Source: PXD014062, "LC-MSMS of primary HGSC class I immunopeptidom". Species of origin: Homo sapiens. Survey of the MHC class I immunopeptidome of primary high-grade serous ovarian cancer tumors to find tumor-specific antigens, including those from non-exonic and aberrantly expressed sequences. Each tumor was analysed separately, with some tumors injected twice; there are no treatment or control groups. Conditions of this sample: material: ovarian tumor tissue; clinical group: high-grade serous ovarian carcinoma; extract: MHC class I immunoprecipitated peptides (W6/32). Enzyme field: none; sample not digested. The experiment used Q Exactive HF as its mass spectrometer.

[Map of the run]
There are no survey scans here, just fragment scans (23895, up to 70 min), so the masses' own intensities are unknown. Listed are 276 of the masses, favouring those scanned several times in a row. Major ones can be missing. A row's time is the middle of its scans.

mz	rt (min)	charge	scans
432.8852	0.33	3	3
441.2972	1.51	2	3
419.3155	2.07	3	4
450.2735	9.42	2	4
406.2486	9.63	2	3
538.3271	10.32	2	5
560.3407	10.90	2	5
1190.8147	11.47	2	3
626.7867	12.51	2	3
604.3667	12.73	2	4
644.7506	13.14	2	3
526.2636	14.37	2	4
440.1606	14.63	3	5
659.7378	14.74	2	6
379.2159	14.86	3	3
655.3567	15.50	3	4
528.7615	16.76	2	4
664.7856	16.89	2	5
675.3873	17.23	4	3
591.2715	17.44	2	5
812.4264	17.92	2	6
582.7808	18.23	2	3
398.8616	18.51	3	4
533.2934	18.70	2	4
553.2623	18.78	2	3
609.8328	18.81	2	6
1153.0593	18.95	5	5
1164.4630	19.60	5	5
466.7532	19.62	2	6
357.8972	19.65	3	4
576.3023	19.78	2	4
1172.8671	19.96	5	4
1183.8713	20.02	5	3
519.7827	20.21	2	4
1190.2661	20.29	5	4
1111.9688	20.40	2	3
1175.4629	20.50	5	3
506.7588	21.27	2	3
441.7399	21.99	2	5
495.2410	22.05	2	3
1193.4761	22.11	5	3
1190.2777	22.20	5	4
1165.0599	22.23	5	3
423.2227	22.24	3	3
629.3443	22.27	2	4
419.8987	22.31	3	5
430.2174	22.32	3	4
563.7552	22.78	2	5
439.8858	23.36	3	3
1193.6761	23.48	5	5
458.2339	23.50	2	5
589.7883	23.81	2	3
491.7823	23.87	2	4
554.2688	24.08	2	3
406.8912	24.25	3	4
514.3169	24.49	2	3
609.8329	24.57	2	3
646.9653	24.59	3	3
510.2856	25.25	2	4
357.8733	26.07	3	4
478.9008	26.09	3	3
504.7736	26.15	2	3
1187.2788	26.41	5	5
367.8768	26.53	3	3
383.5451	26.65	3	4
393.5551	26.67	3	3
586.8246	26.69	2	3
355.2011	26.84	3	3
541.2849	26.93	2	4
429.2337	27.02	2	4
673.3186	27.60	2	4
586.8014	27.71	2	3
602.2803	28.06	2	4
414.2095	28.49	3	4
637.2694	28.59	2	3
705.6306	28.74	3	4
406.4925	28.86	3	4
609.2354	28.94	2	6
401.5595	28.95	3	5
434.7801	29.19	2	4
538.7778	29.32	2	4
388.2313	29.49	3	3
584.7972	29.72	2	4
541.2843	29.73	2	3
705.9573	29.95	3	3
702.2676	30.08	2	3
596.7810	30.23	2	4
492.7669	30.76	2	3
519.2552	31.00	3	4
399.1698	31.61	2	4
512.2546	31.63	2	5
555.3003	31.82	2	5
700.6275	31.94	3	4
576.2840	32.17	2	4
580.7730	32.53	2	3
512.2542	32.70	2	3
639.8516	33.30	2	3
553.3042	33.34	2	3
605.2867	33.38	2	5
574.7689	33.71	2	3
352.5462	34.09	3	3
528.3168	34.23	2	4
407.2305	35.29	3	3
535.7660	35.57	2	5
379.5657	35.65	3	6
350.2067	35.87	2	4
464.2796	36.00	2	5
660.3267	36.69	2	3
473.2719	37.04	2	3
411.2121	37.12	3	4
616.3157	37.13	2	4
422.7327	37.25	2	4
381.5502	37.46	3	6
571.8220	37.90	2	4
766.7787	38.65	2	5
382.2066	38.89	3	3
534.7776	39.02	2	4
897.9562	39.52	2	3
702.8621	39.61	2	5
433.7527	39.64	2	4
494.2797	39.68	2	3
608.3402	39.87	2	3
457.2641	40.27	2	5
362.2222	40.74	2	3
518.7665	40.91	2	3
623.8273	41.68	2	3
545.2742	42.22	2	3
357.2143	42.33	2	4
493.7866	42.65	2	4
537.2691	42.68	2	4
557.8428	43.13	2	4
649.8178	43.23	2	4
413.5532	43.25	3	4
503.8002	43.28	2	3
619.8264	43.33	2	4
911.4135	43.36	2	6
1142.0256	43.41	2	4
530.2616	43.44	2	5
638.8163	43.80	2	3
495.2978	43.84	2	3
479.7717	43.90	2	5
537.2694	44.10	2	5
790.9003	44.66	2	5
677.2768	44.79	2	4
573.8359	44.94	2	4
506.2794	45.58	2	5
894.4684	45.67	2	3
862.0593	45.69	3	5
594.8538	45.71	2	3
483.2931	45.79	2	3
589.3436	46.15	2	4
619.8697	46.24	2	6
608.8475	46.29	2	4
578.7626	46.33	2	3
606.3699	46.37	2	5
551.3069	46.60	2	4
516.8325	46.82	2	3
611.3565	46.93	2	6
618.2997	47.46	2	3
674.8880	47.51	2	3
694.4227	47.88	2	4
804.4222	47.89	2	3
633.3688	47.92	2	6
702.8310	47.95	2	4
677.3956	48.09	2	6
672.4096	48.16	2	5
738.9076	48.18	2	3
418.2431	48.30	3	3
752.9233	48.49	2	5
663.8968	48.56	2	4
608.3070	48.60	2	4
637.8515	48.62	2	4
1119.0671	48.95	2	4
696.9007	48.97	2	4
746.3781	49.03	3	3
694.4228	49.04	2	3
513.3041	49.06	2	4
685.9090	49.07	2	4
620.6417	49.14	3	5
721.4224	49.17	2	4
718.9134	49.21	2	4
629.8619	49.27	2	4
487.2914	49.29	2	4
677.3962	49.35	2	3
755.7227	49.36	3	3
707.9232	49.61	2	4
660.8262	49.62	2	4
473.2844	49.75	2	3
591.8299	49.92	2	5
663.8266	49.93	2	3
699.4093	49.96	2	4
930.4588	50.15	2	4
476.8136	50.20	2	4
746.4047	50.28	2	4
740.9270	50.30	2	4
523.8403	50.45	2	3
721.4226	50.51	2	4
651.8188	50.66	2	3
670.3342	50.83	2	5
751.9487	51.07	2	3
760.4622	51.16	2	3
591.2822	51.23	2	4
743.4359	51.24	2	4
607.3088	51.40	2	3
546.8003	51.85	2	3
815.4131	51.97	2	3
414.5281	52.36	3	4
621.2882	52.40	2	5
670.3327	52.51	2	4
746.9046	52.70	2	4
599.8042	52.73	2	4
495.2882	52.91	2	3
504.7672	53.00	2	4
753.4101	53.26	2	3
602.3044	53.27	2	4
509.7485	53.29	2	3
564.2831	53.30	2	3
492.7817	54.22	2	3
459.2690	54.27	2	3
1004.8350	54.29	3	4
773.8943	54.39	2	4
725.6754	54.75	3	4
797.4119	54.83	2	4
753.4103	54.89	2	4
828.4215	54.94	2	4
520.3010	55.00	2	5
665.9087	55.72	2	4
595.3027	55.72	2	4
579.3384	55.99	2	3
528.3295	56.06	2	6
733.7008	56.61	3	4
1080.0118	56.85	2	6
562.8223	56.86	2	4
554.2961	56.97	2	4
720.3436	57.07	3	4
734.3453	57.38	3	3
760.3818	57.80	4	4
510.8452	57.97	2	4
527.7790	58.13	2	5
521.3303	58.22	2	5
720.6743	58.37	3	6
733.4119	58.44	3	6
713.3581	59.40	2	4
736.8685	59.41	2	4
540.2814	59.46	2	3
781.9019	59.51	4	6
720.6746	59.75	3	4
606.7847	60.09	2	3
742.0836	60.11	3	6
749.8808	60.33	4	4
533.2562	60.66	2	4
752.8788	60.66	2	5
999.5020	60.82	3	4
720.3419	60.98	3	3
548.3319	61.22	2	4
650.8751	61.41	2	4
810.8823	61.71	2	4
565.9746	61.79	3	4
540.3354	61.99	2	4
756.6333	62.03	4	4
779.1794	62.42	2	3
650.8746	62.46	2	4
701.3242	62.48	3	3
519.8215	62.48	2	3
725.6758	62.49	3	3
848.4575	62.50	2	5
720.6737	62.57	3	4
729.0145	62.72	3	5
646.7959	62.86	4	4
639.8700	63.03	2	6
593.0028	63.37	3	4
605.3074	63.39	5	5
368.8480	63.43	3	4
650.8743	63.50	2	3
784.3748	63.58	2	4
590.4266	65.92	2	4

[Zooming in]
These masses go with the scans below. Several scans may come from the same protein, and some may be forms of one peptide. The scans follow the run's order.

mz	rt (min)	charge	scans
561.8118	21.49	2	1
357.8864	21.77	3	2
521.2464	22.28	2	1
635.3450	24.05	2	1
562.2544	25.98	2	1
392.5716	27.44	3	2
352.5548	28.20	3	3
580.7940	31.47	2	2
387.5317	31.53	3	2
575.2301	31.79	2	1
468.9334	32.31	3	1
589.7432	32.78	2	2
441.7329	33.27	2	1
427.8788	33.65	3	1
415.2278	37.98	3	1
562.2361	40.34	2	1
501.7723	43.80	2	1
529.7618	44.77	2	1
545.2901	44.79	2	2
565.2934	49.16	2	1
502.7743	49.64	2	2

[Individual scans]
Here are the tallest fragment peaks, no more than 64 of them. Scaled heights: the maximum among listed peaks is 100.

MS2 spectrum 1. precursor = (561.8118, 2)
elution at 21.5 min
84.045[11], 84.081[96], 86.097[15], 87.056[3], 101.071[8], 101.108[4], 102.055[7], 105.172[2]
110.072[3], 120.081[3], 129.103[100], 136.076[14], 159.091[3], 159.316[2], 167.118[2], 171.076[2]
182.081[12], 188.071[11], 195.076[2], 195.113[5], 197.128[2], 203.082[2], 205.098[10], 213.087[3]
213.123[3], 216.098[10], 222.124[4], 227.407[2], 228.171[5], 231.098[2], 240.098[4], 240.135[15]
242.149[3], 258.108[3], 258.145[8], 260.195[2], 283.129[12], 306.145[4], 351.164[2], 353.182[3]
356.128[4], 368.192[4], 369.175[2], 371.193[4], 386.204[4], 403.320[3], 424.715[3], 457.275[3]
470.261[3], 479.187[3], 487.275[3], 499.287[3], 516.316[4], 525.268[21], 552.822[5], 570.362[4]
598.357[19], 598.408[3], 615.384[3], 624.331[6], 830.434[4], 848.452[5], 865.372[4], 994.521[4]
Top candidate: KEQLVKNTY (confidence 0.99)
Protein: Kunitz-type protease inhibitor 2 (SPINT2, O43291)
Interpreted peaks:
- 84.045: imm E-H2O
- 84.081: imm K-NH3
- 86.097: imm L/I
- 87.056: imm N
- 101.071: imm Q
- 101.108: a1
- 102.055: imm E
- 136.076: imm Y
- 182.081: y1
- 240.135: b2-H2O
- 258.145: b2
- 283.129: y2
- 353.182: int EQL-H2O
- 368.192: b3-H2O
- 369.175: b3-NH3
- 371.193: int EQL
- 386.204: b3
- 470.261: int EQLV
- 499.287: b4
- 525.268: y4
- 570.362: a5
- 598.357: b5
- 624.331: y5
- 848.452: y7-NH3
- 994.521: y8

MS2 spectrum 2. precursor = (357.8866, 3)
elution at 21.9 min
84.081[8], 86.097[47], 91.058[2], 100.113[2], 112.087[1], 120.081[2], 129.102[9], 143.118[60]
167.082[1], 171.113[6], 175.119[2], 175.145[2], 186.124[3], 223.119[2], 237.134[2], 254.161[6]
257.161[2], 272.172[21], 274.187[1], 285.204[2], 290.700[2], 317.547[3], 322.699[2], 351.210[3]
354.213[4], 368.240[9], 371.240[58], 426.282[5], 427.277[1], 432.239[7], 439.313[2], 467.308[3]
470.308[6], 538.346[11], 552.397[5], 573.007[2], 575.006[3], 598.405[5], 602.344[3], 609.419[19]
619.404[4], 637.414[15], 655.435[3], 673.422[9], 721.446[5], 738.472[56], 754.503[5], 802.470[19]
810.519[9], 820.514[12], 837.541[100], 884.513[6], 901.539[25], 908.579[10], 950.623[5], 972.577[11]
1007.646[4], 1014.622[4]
Top candidate: GLM[+15.9949]RKVPRV (confidence 0.99)
Protein: Transcription intermediary factor 1-beta (TRIM28, Q13263)
Interpreted peaks:
- 84.081: imm K-NH3
- 86.097: imm L/I
- 112.087: imm R-NH3
- 143.118: a2
- 171.113: b2
- 186.124: y3²⁺
- 257.161: y2-NH3
- 274.187: y2
- 351.210: b6²⁺
- 354.213: y3-NH3
- 371.240: y3
- 432.239: int M[+15.9949]RK
- 470.308: y4
- 538.346: b5-CH4SO
- 598.405: y5
- 602.344: b5
- 637.414: b6-CH4SO
- 754.503: y6
- 837.541: y7-CH4SO
- 884.513: y7-NH3
- 901.539: y7
- 950.623: y8-CH4SO
- 1014.622: y8

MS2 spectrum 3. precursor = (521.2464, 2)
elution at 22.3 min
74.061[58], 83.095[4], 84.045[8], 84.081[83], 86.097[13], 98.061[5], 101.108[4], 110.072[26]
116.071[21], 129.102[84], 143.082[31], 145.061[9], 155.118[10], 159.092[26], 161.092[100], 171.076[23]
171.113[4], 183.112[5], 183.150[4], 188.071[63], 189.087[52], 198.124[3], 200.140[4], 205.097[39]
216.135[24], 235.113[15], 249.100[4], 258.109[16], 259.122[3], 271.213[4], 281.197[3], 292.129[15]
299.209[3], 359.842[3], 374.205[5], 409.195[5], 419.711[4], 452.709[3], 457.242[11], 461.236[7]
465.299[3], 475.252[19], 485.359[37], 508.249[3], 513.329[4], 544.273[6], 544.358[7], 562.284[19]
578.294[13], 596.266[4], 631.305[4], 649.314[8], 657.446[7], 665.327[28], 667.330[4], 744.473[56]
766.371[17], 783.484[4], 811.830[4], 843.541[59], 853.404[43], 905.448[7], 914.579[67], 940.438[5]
Top candidate: TSSTSKASSW (confidence 0.98)
Protein: Mucin-16 (MUC16, Q8WXI7)
Interpreted peaks:
- 74.061: a1
- 84.081: imm K-NH3
- 101.108: imm K
- 159.092: imm W
- 161.092: a2
- 171.076: b2-H2O
- 189.087: b2
- 205.097: y1
- 258.109: b3-H2O
- 292.129: y2
- 374.205: int SKAS
- 578.294: y5
- 665.327: y6
- 766.371: y7
- 853.404: y8
- 940.438: y9
Another precursor seems to contribute: KAVSLQRKL/2 at m/z 521.84, with b2 200.140, b3 299.209, y4 544.358, y6 744.473, b7 783.484, y7 843.541, y8 914.579

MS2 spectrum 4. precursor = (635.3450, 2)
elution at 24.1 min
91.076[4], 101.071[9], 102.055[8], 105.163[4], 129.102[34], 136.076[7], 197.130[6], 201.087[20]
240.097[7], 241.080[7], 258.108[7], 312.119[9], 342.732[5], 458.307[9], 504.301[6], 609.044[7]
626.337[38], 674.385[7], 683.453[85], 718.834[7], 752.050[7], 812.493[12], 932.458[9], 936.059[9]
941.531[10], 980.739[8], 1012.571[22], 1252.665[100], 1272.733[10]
Top candidate: QEAEEPKARVL (confidence 0.99)
Protein: M-phase inducer phosphatase 2 (CDC25B, P30305)
Interpreted peaks:
- 101.071: a1
- 102.055: imm E
- 201.087: int EA
- 240.097: b2-H2O
- 241.080: b2-NH3
- 258.108: b2
- 312.119: b3-NH3
- 458.307: y4
- 626.337: p-H2O²⁺
- 683.453: y6
- 812.493: y7
- 941.531: y8
- 1012.571: y9

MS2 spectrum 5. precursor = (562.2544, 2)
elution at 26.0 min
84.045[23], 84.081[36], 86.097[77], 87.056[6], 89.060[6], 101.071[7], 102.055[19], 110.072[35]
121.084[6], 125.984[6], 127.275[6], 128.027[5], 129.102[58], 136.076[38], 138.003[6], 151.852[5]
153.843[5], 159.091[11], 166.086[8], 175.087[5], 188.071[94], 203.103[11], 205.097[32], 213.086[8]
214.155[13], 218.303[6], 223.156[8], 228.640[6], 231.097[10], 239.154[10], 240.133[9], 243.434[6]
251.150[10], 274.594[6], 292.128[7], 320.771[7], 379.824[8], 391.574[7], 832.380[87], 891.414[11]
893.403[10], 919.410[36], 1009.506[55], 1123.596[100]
Top candidate: TEARATSDSW (confidence 0.90)
Protein: Mucin-16 (MUC16, Q8WXI7)
Interpreted peaks:
- 84.045: imm E-H2O
- 102.055: imm E
- 159.091: imm W
- 203.103: a2
- 205.097: y1
- 213.086: b2-H2O
- 231.097: b2
- 292.128: y2
- 832.380: b8
- 891.414: a9
- 893.403: y8
- 919.410: b9

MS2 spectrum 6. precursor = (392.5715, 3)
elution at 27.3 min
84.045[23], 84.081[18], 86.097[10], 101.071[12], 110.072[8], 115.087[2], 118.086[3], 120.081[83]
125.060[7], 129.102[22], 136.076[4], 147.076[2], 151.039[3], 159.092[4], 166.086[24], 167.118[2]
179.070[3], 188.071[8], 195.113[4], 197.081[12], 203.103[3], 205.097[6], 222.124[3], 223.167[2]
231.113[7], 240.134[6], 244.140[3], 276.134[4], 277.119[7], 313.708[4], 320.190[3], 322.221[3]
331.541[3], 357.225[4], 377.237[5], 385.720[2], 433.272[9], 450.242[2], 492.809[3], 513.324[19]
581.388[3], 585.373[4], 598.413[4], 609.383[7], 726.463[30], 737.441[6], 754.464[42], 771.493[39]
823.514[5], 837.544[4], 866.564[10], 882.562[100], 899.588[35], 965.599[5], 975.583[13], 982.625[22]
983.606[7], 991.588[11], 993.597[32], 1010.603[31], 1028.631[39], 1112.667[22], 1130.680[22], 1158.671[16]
Top candidate: RSLRLQKQF (confidence 0.99)
Protein: Transducin beta-like protein 3 (TBL3, Q12788)
Interpreted peaks:
- 84.045: imm Q-NH3
- 84.081: imm K-NH3
- 86.097: imm L/I
- 101.071: imm Q
- 120.081: imm F
- 166.086: y1
- 244.140: b2
- 276.134: y2-H2O
- 277.119: y2-NH3
- 313.708: b5²⁺
- 357.225: b3
- 433.272: b7-NH3²⁺
- 513.324: b4
- 609.383: b5-NH3
- 737.441: b6-NH3
- 754.464: b6
- 882.562: b7
- 993.597: b8-NH3

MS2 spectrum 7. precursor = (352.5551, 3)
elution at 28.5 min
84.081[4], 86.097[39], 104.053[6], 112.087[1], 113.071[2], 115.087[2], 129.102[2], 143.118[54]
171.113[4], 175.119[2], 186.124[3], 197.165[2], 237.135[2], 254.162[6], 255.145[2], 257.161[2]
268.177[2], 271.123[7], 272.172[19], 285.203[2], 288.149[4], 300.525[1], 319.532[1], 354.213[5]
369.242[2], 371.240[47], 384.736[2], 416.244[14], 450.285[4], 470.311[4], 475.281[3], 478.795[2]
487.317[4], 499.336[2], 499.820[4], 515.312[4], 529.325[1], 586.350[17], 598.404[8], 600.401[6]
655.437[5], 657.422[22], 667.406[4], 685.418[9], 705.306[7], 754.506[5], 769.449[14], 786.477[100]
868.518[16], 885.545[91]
Against scan 2, the neutral mass is about 15.99 Da lighter. The peaks in common include scan 2's b2, y3, y3²⁺, y4, y5 and y6. Moved by the same mass: scan 2's b5 to 586.350, y7 to 885.545.
Top candidate: GLMRKVPRV (confidence 0.99)
Protein: Transcription intermediary factor 1-beta (TRIM28, Q13263)
Interpreted peaks:
- 84.081: imm K-NH3
- 86.097: imm L/I
- 104.053: imm M
- 112.087: imm R-NH3
- 143.118: a2
- 171.113: b2
- 186.124: y3²⁺
- 254.162: int PR
- 257.161: y2-NH3
- 285.203: int RK
- 288.149: int MR
- 354.213: y3-NH3
- 369.242: y6-NH3²⁺
- 371.240: y3
- 416.244: int MRK
- 470.311: y4
- 499.820: y8²⁺
- 515.312: int MRKV
- 529.325: int LMRK
- 586.350: b5
- 598.404: y5
- 657.422: a6
- 667.406: b6-H2O
- 685.418: b6
- 754.506: y6
- 868.518: y7-NH3
- 885.545: y7

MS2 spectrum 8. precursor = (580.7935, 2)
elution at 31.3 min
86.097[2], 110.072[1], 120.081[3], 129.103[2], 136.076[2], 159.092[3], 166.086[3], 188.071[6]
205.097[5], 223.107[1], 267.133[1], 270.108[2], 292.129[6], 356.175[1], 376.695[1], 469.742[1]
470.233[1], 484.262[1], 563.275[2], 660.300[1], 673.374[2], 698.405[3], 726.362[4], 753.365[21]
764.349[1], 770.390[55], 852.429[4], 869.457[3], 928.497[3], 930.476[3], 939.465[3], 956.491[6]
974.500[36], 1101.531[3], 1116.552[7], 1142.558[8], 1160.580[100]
Top candidate: RSRTPGDVSW (confidence 0.90)
Protein: Mucin-16 (MUC16, Q8WXI7)
Interpreted peaks:
- 159.092: imm W
- 205.097: y1
- 270.108: int PGD
- 292.129: y2
- 376.695: b7-H2O²⁺
- 469.742: b9-H2O²⁺
- 470.233: b9-NH3²⁺
- 484.262: b4-NH3
- 660.300: y6
- 753.365: b7-NH3
- 770.390: b7
- 852.429: b8-NH3
- 869.457: b8
- 928.497: a9
- 939.465: b9-NH3
- 956.491: b9
- 1160.580: p

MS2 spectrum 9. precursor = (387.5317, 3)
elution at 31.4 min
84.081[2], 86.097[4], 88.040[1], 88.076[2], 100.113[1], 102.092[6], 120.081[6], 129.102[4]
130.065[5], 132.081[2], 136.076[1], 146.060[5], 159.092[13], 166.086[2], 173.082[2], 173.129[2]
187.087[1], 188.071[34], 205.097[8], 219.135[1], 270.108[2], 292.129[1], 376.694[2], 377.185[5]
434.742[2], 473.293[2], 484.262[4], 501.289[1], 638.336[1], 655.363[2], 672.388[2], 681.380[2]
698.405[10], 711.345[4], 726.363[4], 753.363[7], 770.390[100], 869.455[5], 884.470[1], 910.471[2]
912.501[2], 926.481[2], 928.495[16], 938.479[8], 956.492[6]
Same neutral mass as scan 8, at another charge and at about the same time. Shared peaks include scan 8's b7, b8, b9, y1 and y2.
Top candidate: RSRTPGDVSW (confidence 0.99)
Protein: Mucin-16 (MUC16, Q8WXI7)
Interpreted peaks:
- 88.040: imm D
- 159.092: imm W
- 187.087: y1-H2O
- 205.097: y1
- 270.108: int PGD
- 292.129: y2
- 376.694: b7-H2O²⁺
- 377.185: b7-NH3²⁺
- 473.293: a4
- 484.262: b4-NH3
- 501.289: b4
- 638.336: b6-NH3
- 655.363: b6
- 753.363: b7-NH3
- 770.390: b7
- 869.455: b8
- 928.495: a9
- 938.479: b9-H2O
- 956.492: b9

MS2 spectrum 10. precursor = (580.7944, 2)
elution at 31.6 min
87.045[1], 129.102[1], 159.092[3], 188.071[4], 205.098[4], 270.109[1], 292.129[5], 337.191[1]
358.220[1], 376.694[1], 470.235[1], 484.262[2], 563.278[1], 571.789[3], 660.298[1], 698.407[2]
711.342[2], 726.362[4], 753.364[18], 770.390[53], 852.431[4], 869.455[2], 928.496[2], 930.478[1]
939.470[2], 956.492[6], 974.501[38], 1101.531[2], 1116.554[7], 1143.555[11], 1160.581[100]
The same neutral mass as scan 9, in a different charge state and at about the same time. The peaks in common include scan 9's b7, b8, b9, y1 and y2.
Top candidate: RSRTPGDVSW (confidence 0.90)
Protein: Mucin-16 (MUC16, Q8WXI7)
Interpreted peaks:
- 159.092: imm W
- 205.098: y1
- 270.109: int PGD
- 292.129: y2
- 376.694: b7-H2O²⁺
- 470.235: b9-NH3²⁺
- 484.262: b4-NH3
- 571.789: p-H2O²⁺
- 660.298: y6
- 753.364: b7-NH3
- 770.390: b7
- 852.431: b8-NH3
- 869.455: b8
- 928.496: a9
- 939.470: b9-NH3
- 956.492: b9
- 1160.581: p

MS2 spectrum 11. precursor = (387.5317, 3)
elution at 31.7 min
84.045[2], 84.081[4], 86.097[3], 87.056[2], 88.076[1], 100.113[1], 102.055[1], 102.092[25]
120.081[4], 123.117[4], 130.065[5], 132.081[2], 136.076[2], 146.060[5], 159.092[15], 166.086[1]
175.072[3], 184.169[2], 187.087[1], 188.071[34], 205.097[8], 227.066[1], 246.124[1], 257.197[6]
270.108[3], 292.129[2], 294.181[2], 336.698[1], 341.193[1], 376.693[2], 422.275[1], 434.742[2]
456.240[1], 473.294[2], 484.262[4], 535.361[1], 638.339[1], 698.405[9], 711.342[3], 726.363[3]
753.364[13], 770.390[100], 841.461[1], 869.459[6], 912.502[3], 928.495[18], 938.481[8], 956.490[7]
Same precursor as scan 9 and at about the same time. The peaks in common include that scan's b7, b8, b9, y1 and y2.
Top candidate: RSRTPGDVSW (confidence 0.90)
Protein: Mucin-16 (MUC16, Q8WXI7)
Interpreted peaks:
- 159.092: imm W
- 187.087: y1-H2O
- 205.097: y1
- 270.108: int PGD
- 292.129: y2
- 376.693: b7-H2O²⁺
- 484.262: b4-NH3
- 638.339: b6-NH3
- 753.364: b7-NH3
- 770.390: b7
- 841.461: a8
- 869.459: b8
- 928.495: a9
- 938.481: b9-H2O
- 956.490: b9

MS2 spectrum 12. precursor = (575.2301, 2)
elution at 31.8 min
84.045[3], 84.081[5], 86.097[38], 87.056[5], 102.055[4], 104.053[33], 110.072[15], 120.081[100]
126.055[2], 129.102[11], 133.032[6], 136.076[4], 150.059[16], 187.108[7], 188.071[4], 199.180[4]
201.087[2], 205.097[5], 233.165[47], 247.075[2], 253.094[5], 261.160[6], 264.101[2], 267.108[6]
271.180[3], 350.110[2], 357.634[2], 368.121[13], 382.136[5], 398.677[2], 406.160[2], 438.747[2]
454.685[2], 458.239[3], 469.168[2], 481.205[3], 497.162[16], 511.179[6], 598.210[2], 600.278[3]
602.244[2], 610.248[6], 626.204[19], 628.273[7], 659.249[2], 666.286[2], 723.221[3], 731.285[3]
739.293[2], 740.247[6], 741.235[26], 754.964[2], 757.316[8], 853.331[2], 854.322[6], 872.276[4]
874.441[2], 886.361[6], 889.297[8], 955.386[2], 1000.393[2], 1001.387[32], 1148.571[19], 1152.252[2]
Top candidate: FLDDHEENM (confidence 0.99)
Protein: Scavenger receptor class A member 3 (SCARA3, Q6AZY7)
Interpreted peaks:
- 84.045: imm E-H2O
- 86.097: imm L/I
- 87.056: imm N
- 102.055: imm E
- 104.053: imm M
- 110.072: imm H
- 120.081: imm F
- 150.059: y1
- 233.165: a2
- 247.075: y2-NH3
- 253.094: int DH
- 261.160: b2
- 264.101: y2
- 267.108: int HE
- 368.121: int DDH
- 382.136: int DHE
- 481.205: int LDDH
- 497.162: int DDHE
- 511.179: int DHEE
- 600.278: a5
- 628.273: b5
- 659.249: y5
- 739.293: b6-H2O
- 757.316: b6
- 872.276: y7-NH3
- 886.361: b7
- 889.297: y7
- 1000.393: b8

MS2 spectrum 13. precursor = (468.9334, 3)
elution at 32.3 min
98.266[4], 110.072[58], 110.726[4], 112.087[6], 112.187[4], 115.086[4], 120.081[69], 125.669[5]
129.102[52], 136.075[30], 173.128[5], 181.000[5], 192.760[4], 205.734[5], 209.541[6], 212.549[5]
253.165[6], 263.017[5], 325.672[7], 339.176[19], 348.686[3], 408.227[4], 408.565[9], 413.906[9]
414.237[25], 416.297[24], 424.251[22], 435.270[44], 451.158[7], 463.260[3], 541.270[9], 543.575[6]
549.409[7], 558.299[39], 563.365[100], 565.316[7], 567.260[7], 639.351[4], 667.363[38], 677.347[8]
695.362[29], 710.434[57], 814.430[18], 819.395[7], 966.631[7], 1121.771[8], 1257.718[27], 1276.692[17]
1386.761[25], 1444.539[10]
Top candidate: KTRGDHFKLRF (confidence 0.99)
Protein: Zinc finger HIT domain-containing protein 1 (ZNHIT1, O43257)
Interpreted peaks:
- 110.072: imm H
- 112.087: imm R-NH3
- 120.081: imm F
- 339.176: b6-H2O²⁺
- 424.251: y6²⁺
- 435.270: y3
- 463.260: p-NH3³⁺
- 541.270: b5-NH3
- 558.299: b5
- 563.365: y4
- 667.363: a6
- 677.347: b6-H2O
- 695.362: b6
- 710.434: y5
- 1276.692: y10

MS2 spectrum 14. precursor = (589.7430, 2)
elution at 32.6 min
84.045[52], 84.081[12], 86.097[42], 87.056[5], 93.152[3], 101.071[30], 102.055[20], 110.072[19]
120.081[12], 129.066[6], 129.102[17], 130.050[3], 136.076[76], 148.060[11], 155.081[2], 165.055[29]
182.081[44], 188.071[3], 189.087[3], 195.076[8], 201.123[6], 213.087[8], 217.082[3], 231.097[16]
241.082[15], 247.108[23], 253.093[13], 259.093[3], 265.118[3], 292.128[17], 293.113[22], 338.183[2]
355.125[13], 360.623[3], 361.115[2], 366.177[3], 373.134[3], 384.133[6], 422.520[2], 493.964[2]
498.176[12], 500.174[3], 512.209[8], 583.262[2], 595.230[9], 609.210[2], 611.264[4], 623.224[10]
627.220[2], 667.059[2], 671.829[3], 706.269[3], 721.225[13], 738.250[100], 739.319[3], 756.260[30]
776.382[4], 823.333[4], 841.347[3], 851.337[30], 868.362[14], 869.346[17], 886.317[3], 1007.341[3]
Top candidate: EENMHDLQY (confidence 0.99)
Protein: Scavenger receptor class A member 3 (SCARA3, Q6AZY7)
Interpreted peaks:
- 84.045: imm E-H2O
- 86.097: imm L/I
- 87.056: imm N
- 101.071: imm Q
- 102.055: a1
- 110.072: imm H
- 136.076: imm Y
- 182.081: y1
- 231.097: a2
- 241.082: b2-H2O
- 253.093: int HD
- 259.093: b2
- 292.128: y2-H2O
- 293.113: y2-NH3
- 355.125: b3-H2O
- 366.177: int HDL
- 373.134: b3
- 384.133: int MHD
- 498.176: int NMHD
- 623.224: b5-H2O
- 738.250: b6-H2O
- 756.260: b6
- 841.347: a7
- 851.337: b7-H2O
- 869.346: b7

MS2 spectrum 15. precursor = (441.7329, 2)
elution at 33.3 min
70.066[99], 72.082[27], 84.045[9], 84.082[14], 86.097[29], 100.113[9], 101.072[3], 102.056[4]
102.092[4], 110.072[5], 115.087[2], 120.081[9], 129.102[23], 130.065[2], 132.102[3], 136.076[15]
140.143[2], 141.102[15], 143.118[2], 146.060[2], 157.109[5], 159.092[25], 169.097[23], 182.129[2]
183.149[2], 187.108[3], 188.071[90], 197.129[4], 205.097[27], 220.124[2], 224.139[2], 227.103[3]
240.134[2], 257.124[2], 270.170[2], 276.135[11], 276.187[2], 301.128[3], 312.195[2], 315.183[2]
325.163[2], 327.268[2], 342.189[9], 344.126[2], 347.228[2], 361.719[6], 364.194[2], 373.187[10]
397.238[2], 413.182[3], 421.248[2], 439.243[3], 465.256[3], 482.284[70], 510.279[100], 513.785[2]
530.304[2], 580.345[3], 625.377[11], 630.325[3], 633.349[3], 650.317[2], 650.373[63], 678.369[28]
Top candidate: RGAGPAPAW (confidence 0.99)
Protein: Proteasome subunit beta type-6 (PSMB6, P28072)
Interpreted peaks:
- 70.066: imm P
- 159.092: imm W
- 205.097: y1
- 220.124: b5²⁺
- 240.134: int APA
- 276.135: y2
- 325.163: b4-NH3
- 342.189: b4
- 373.187: y3
- 439.243: b5
- 482.284: a6
- 510.279: b6
- 650.373: a8
- 678.369: b8

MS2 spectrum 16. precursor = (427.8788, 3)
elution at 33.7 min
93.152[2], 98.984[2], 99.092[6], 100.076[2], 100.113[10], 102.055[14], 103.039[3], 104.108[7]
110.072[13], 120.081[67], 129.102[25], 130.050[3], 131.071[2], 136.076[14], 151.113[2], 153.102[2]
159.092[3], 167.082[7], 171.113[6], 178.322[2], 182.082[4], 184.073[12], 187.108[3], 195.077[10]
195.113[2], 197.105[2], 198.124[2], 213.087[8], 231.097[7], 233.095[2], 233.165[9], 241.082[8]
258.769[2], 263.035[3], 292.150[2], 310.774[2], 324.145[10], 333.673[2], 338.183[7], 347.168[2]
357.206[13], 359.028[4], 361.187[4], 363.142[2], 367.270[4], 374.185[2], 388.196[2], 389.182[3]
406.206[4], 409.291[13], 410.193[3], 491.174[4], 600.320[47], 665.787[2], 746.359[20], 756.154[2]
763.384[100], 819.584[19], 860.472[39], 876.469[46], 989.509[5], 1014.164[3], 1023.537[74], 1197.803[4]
Top candidate: EEFLPRGDRY (confidence 0.99)
Protein: Ubiquitin-like modifier-activating enzyme 6 (UBA6, A0AVT1)
Interpreted peaks:
- 102.055: a1
- 120.081: imm F
- 136.076: imm Y
- 182.082: y1
- 231.097: a2
- 241.082: b2-H2O
- 333.673: y5²⁺
- 338.183: y2
- 406.206: b7-H2O²⁺
- 746.359: y6-NH3
- 763.384: y6
- 876.469: y7
- 1023.537: y8

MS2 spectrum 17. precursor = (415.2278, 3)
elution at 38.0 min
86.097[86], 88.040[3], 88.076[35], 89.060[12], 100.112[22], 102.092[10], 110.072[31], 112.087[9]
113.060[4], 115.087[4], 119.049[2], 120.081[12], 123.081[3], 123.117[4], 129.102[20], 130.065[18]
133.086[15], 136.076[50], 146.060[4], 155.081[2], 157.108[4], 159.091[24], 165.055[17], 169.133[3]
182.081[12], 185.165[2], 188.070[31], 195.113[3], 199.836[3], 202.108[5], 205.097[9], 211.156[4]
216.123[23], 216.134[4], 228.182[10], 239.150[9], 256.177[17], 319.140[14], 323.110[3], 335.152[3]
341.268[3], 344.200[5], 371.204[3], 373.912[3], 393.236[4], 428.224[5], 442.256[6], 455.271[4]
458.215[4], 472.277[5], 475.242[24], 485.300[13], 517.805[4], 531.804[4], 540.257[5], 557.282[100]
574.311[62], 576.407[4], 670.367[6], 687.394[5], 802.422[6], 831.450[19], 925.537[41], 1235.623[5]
Top candidate: RVWDIVRHY (confidence 0.99)
Protein: Transducin beta-like protein 3 (TBL3, Q12788)
Interpreted peaks:
- 86.097: imm L/I
- 88.040: imm D
- 110.072: imm H
- 112.087: imm R-NH3
- 120.081: b2-NH3²⁺
- 136.076: imm Y
- 159.091: imm W
- 182.081: y1
- 228.182: a2
- 239.150: b2-NH3
- 256.177: b2
- 319.140: y2
- 344.200: y5²⁺
- 393.236: int VRH
- 442.256: b3
- 458.215: y3-NH3
- 475.242: y3
- 531.804: b8²⁺
- 540.257: b4-NH3
- 557.282: b4
- 574.311: y4
- 670.367: b5
- 687.394: y5
- 802.422: y6
- 925.537: b7

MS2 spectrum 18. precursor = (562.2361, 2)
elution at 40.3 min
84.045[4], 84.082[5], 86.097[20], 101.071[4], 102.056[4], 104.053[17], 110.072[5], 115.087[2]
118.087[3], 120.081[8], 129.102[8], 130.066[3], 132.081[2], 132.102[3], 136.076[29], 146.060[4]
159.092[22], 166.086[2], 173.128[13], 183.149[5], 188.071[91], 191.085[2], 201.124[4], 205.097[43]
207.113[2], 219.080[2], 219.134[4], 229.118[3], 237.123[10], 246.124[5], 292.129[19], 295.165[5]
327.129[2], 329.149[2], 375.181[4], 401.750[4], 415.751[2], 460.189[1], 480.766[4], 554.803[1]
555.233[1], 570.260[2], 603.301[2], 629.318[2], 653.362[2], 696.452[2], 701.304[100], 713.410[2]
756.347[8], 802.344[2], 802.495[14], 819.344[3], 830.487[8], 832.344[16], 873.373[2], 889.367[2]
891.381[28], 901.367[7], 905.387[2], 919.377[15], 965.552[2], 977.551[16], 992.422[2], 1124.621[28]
Top candidate: MSRGPGDMSW (confidence 0.99)
Protein: Mucin-16 (MUC16, Q8WXI7)
Interpreted peaks:
- 104.053: imm M
- 159.092: imm W
- 191.085: a2
- 205.097: y1
- 219.080: b2
- 292.129: y2
- 327.129: int GPGD
- 375.181: b3
- 460.189: b9²⁺
- 701.304: b7
- 832.344: b8
- 891.381: a9
- 901.367: b9-H2O
- 905.387: y8
- 919.377: b9
- 992.422: y9

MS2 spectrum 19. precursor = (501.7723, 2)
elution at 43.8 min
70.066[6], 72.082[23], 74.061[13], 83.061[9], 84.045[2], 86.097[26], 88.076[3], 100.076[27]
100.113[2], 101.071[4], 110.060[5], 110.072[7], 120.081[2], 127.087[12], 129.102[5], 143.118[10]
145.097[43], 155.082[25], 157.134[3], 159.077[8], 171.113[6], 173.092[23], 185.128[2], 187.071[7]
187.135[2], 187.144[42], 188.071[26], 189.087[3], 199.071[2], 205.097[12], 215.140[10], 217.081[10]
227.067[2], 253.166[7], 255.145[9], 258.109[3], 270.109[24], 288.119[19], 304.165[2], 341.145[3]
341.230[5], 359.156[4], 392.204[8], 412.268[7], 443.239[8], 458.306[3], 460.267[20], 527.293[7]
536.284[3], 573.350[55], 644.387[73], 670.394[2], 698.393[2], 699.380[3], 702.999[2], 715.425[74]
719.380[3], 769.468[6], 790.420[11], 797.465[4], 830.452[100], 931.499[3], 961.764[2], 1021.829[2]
Top candidate: ATDAAIRVW (confidence 0.99)
Protein: Transducin beta-like protein 3 (TBL3, Q12788)
Interpreted peaks:
- 72.082: imm V
- 74.061: imm T
- 86.097: imm L/I
- 145.097: a2
- 155.082: b2-H2O
- 157.134: int AI-CO
- 159.077: int DA-CO
- 173.092: b2
- 185.128: int AI
- 187.071: int DA
- 189.087: int TD-CO
- 199.071: int TD-H2O
- 205.097: y1
- 217.081: int TD
- 258.109: int DAA
- 270.109: b3-H2O
- 288.119: b3
- 304.165: y2
- 341.145: b4-H2O
- 341.230: int AIR
- 359.156: b4
- 412.268: int AAIR
- 443.239: y3-NH3
- 460.267: y3
- 573.350: y4
- 644.387: y5
- 698.393: y6-NH3
- 699.380: b7
- 715.425: y6
- 830.452: y7
- 931.499: y8

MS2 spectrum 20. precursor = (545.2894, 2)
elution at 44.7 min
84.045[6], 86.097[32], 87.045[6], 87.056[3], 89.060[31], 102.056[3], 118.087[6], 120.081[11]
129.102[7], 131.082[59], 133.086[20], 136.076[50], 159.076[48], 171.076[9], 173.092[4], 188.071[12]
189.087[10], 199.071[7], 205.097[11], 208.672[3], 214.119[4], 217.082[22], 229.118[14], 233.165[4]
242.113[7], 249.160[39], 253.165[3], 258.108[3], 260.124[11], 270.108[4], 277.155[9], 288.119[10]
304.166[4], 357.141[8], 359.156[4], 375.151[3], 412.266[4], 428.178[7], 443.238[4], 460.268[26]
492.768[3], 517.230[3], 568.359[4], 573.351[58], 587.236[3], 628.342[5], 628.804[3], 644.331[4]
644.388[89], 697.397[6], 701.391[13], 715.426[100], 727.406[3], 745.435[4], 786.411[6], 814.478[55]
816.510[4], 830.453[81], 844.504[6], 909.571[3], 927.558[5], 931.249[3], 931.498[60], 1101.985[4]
Compared with scan 19, the neutral mass is about 87.03 Da heavier. Recurring here: scan 19's y1, y2, y3, y4, y5, y6, y7 and y8. Shifted by that mass: that scan's b2 to 260.124 (b3 here), b3 to 375.151 (b4 here), b7 to 786.411 (b8 here).
Top candidate: SATDAAIRVW (confidence 0.99)
Protein: Transducin beta-like protein 3 (TBL3, Q12788)
Interpreted peaks:
- 86.097: imm L/I
- 131.082: a2
- 159.076: b2
- 173.092: int AT
- 189.087: int TD-CO
- 199.071: int TD-H2O
- 205.097: y1
- 217.082: int TD
- 242.113: b3-H2O
- 258.108: int DAA
- 260.124: b3
- 270.108: int ATD-H2O
- 288.119: int ATD
- 304.166: y2
- 357.141: b4-H2O
- 359.156: int ATDA
- 375.151: b4
- 412.266: int AAIR
- 428.178: b5-H2O
- 460.268: y3
- 492.768: y9-H2O²⁺
- 517.230: b6
- 573.351: y4
- 644.388: y5
- 715.426: y6
- 786.411: b8
- 830.453: y7
- 931.498: y8

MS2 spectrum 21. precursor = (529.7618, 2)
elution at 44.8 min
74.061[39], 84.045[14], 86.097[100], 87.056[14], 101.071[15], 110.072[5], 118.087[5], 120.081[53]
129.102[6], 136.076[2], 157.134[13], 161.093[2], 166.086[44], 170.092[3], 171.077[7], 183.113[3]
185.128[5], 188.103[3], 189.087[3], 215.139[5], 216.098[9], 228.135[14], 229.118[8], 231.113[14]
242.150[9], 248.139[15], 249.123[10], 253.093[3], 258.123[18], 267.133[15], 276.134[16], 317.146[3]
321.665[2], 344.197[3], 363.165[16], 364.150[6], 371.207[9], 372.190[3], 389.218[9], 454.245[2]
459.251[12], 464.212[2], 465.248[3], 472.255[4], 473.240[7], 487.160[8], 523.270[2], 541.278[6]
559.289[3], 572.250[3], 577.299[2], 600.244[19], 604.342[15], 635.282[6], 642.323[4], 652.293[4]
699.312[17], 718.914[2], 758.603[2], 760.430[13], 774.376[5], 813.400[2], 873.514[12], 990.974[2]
Top candidate: QFITSTNTF (confidence 0.99)
Protein: Mucin-16 (MUC16, Q8WXI7)
Interpreted peaks:
- 74.061: imm T
- 84.045: imm Q-NH3
- 86.097: imm L/I
- 87.056: imm N
- 101.071: a1
- 120.081: imm F
- 161.093: int TS-CO
- 166.086: y1
- 171.077: int TS-H2O
- 188.103: int TN-CO
- 189.087: int TS
- 215.139: int IT
- 216.098: int TN
- 248.139: a2
- 249.123: y2-H2O
- 258.123: b2-H2O
- 267.133: y2
- 276.134: b2
- 317.146: int TNT
- 363.165: y3-H2O
- 364.150: y3-NH3
- 371.207: b3-H2O
- 372.190: b3-NH3
- 389.218: b3
- 464.212: y4-H2O
- 472.255: b4-H2O
- 473.240: b4-NH3
- 559.289: b5-H2O
- 577.299: b5
- 652.293: y6-H2O
- 774.376: b7-H2O

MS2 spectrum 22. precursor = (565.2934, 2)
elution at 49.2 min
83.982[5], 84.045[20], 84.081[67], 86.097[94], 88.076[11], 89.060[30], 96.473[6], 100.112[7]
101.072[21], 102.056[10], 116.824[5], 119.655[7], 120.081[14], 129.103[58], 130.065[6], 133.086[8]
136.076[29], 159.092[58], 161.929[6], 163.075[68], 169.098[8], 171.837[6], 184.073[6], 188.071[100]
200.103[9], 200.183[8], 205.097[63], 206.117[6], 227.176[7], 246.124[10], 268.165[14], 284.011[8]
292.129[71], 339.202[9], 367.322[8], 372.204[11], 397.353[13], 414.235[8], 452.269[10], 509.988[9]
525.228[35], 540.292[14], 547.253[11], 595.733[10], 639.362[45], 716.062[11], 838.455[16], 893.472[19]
Top candidate: KGWPAVAQSW (confidence 0.99)
Protein: Nucleotidyltransferase MB21D2 (MB21D2, Q8IYB1)
Interpreted peaks:
- 84.045: imm Q-NH3
- 84.081: imm K-NH3
- 101.072: imm Q
- 159.092: imm W
- 169.098: b2-NH3
- 205.097: y1
- 268.165: int PAV
- 292.129: y2
- 339.202: int PAVA
- 372.204: b3
- 540.292: b5
- 639.362: b6
- 838.455: b8

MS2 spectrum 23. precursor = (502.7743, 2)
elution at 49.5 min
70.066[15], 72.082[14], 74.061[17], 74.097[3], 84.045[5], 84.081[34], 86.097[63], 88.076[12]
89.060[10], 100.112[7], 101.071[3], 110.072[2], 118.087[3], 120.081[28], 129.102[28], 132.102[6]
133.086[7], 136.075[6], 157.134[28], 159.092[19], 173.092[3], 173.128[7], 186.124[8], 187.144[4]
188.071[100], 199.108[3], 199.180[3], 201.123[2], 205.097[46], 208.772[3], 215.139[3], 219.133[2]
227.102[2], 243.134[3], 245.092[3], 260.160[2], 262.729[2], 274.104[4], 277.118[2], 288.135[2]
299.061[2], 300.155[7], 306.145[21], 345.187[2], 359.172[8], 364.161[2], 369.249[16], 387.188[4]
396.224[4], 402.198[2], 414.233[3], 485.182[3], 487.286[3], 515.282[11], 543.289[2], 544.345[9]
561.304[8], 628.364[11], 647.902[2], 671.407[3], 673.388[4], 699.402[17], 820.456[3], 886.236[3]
Top candidate: KSGELLATW (confidence 0.99)
Protein: Serine/threonine-protein kinase SIK2 (SIK2, Q9H0K1)
Interpreted peaks:
- 74.061: imm T
- 84.045: imm E-H2O
- 84.081: imm K-NH3
- 86.097: imm L/I
- 159.092: imm W
- 199.108: b2-NH3
- 205.097: y1
- 274.104: int SGE
- 288.135: y2-H2O
- 300.155: int GEL
- 306.145: y2
- 359.172: y3-H2O
- 387.188: int SGEL
- 402.198: b4
- 487.286: a5
- 515.282: b5
- 628.364: b6
- 671.407: a7
- 699.402: b7

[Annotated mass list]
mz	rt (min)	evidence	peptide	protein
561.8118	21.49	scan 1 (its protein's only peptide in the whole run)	KEQLVKNTY	SPINT2 (rests on one peptide)
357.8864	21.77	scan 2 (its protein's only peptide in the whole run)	GLM[+15.9949]RKVPRV	TRIM28 (rests on one peptide)
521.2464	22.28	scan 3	TSSTSKASSW	MUC16
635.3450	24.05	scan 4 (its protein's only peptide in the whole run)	QEAEEPKARVL	CDC25B (rests on one peptide)
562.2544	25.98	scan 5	TEARATSDSW	MUC16
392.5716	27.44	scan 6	RSLRLQKQF	TBL3
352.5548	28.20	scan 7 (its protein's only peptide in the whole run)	GLMRKVPRV	TRIM28 (rests on one peptide)
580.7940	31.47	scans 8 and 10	RSRTPGDVSW	MUC16
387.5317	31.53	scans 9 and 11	RSRTPGDVSW	MUC16
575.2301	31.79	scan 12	FLDDHEENM	SCARA3
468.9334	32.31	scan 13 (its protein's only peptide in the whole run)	KTRGDHFKLRF	ZNHIT1 (rests on one peptide)
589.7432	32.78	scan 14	EENMHDLQY	SCARA3
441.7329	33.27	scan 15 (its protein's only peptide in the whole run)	RGAGPAPAW	PSMB6 (rests on one peptide)
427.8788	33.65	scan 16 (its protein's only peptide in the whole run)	EEFLPRGDRY	UBA6 (rests on one peptide)
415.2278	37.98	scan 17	RVWDIVRHY	TBL3
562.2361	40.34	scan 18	MSRGPGDMSW	MUC16
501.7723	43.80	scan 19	ATDAAIRVW	TBL3
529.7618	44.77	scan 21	QFITSTNTF	MUC16
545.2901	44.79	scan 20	SATDAAIRVW	TBL3
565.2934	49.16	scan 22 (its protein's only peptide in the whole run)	KGWPAVAQSW	MB21D2 (rests on one peptide)
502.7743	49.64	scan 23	KSGELLATW	SIK2

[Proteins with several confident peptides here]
- Scans 3, 5, 8, 9, 10, 11, 18 and 21: 5 peptides of Mucin-16 (MUC16, Q8WXI7). These scans cover residues 510-519, 3860-3869, 4358-4366, 5610-5619 and 7075-7084 of its 14507 residues.
- Scans 6, 17, 19 and 20: 4 peptides of Transducin beta-like protein 3 (TBL3, Q12788). These scans cover residues 134-142, 171-180 and 322-330 of its 808 residues.
- Scans 12 and 14: 2 peptides of Scavenger receptor class A member 3 (SCARA3, Q6AZY7). These scans cover residues 317-330 of its 606 residues.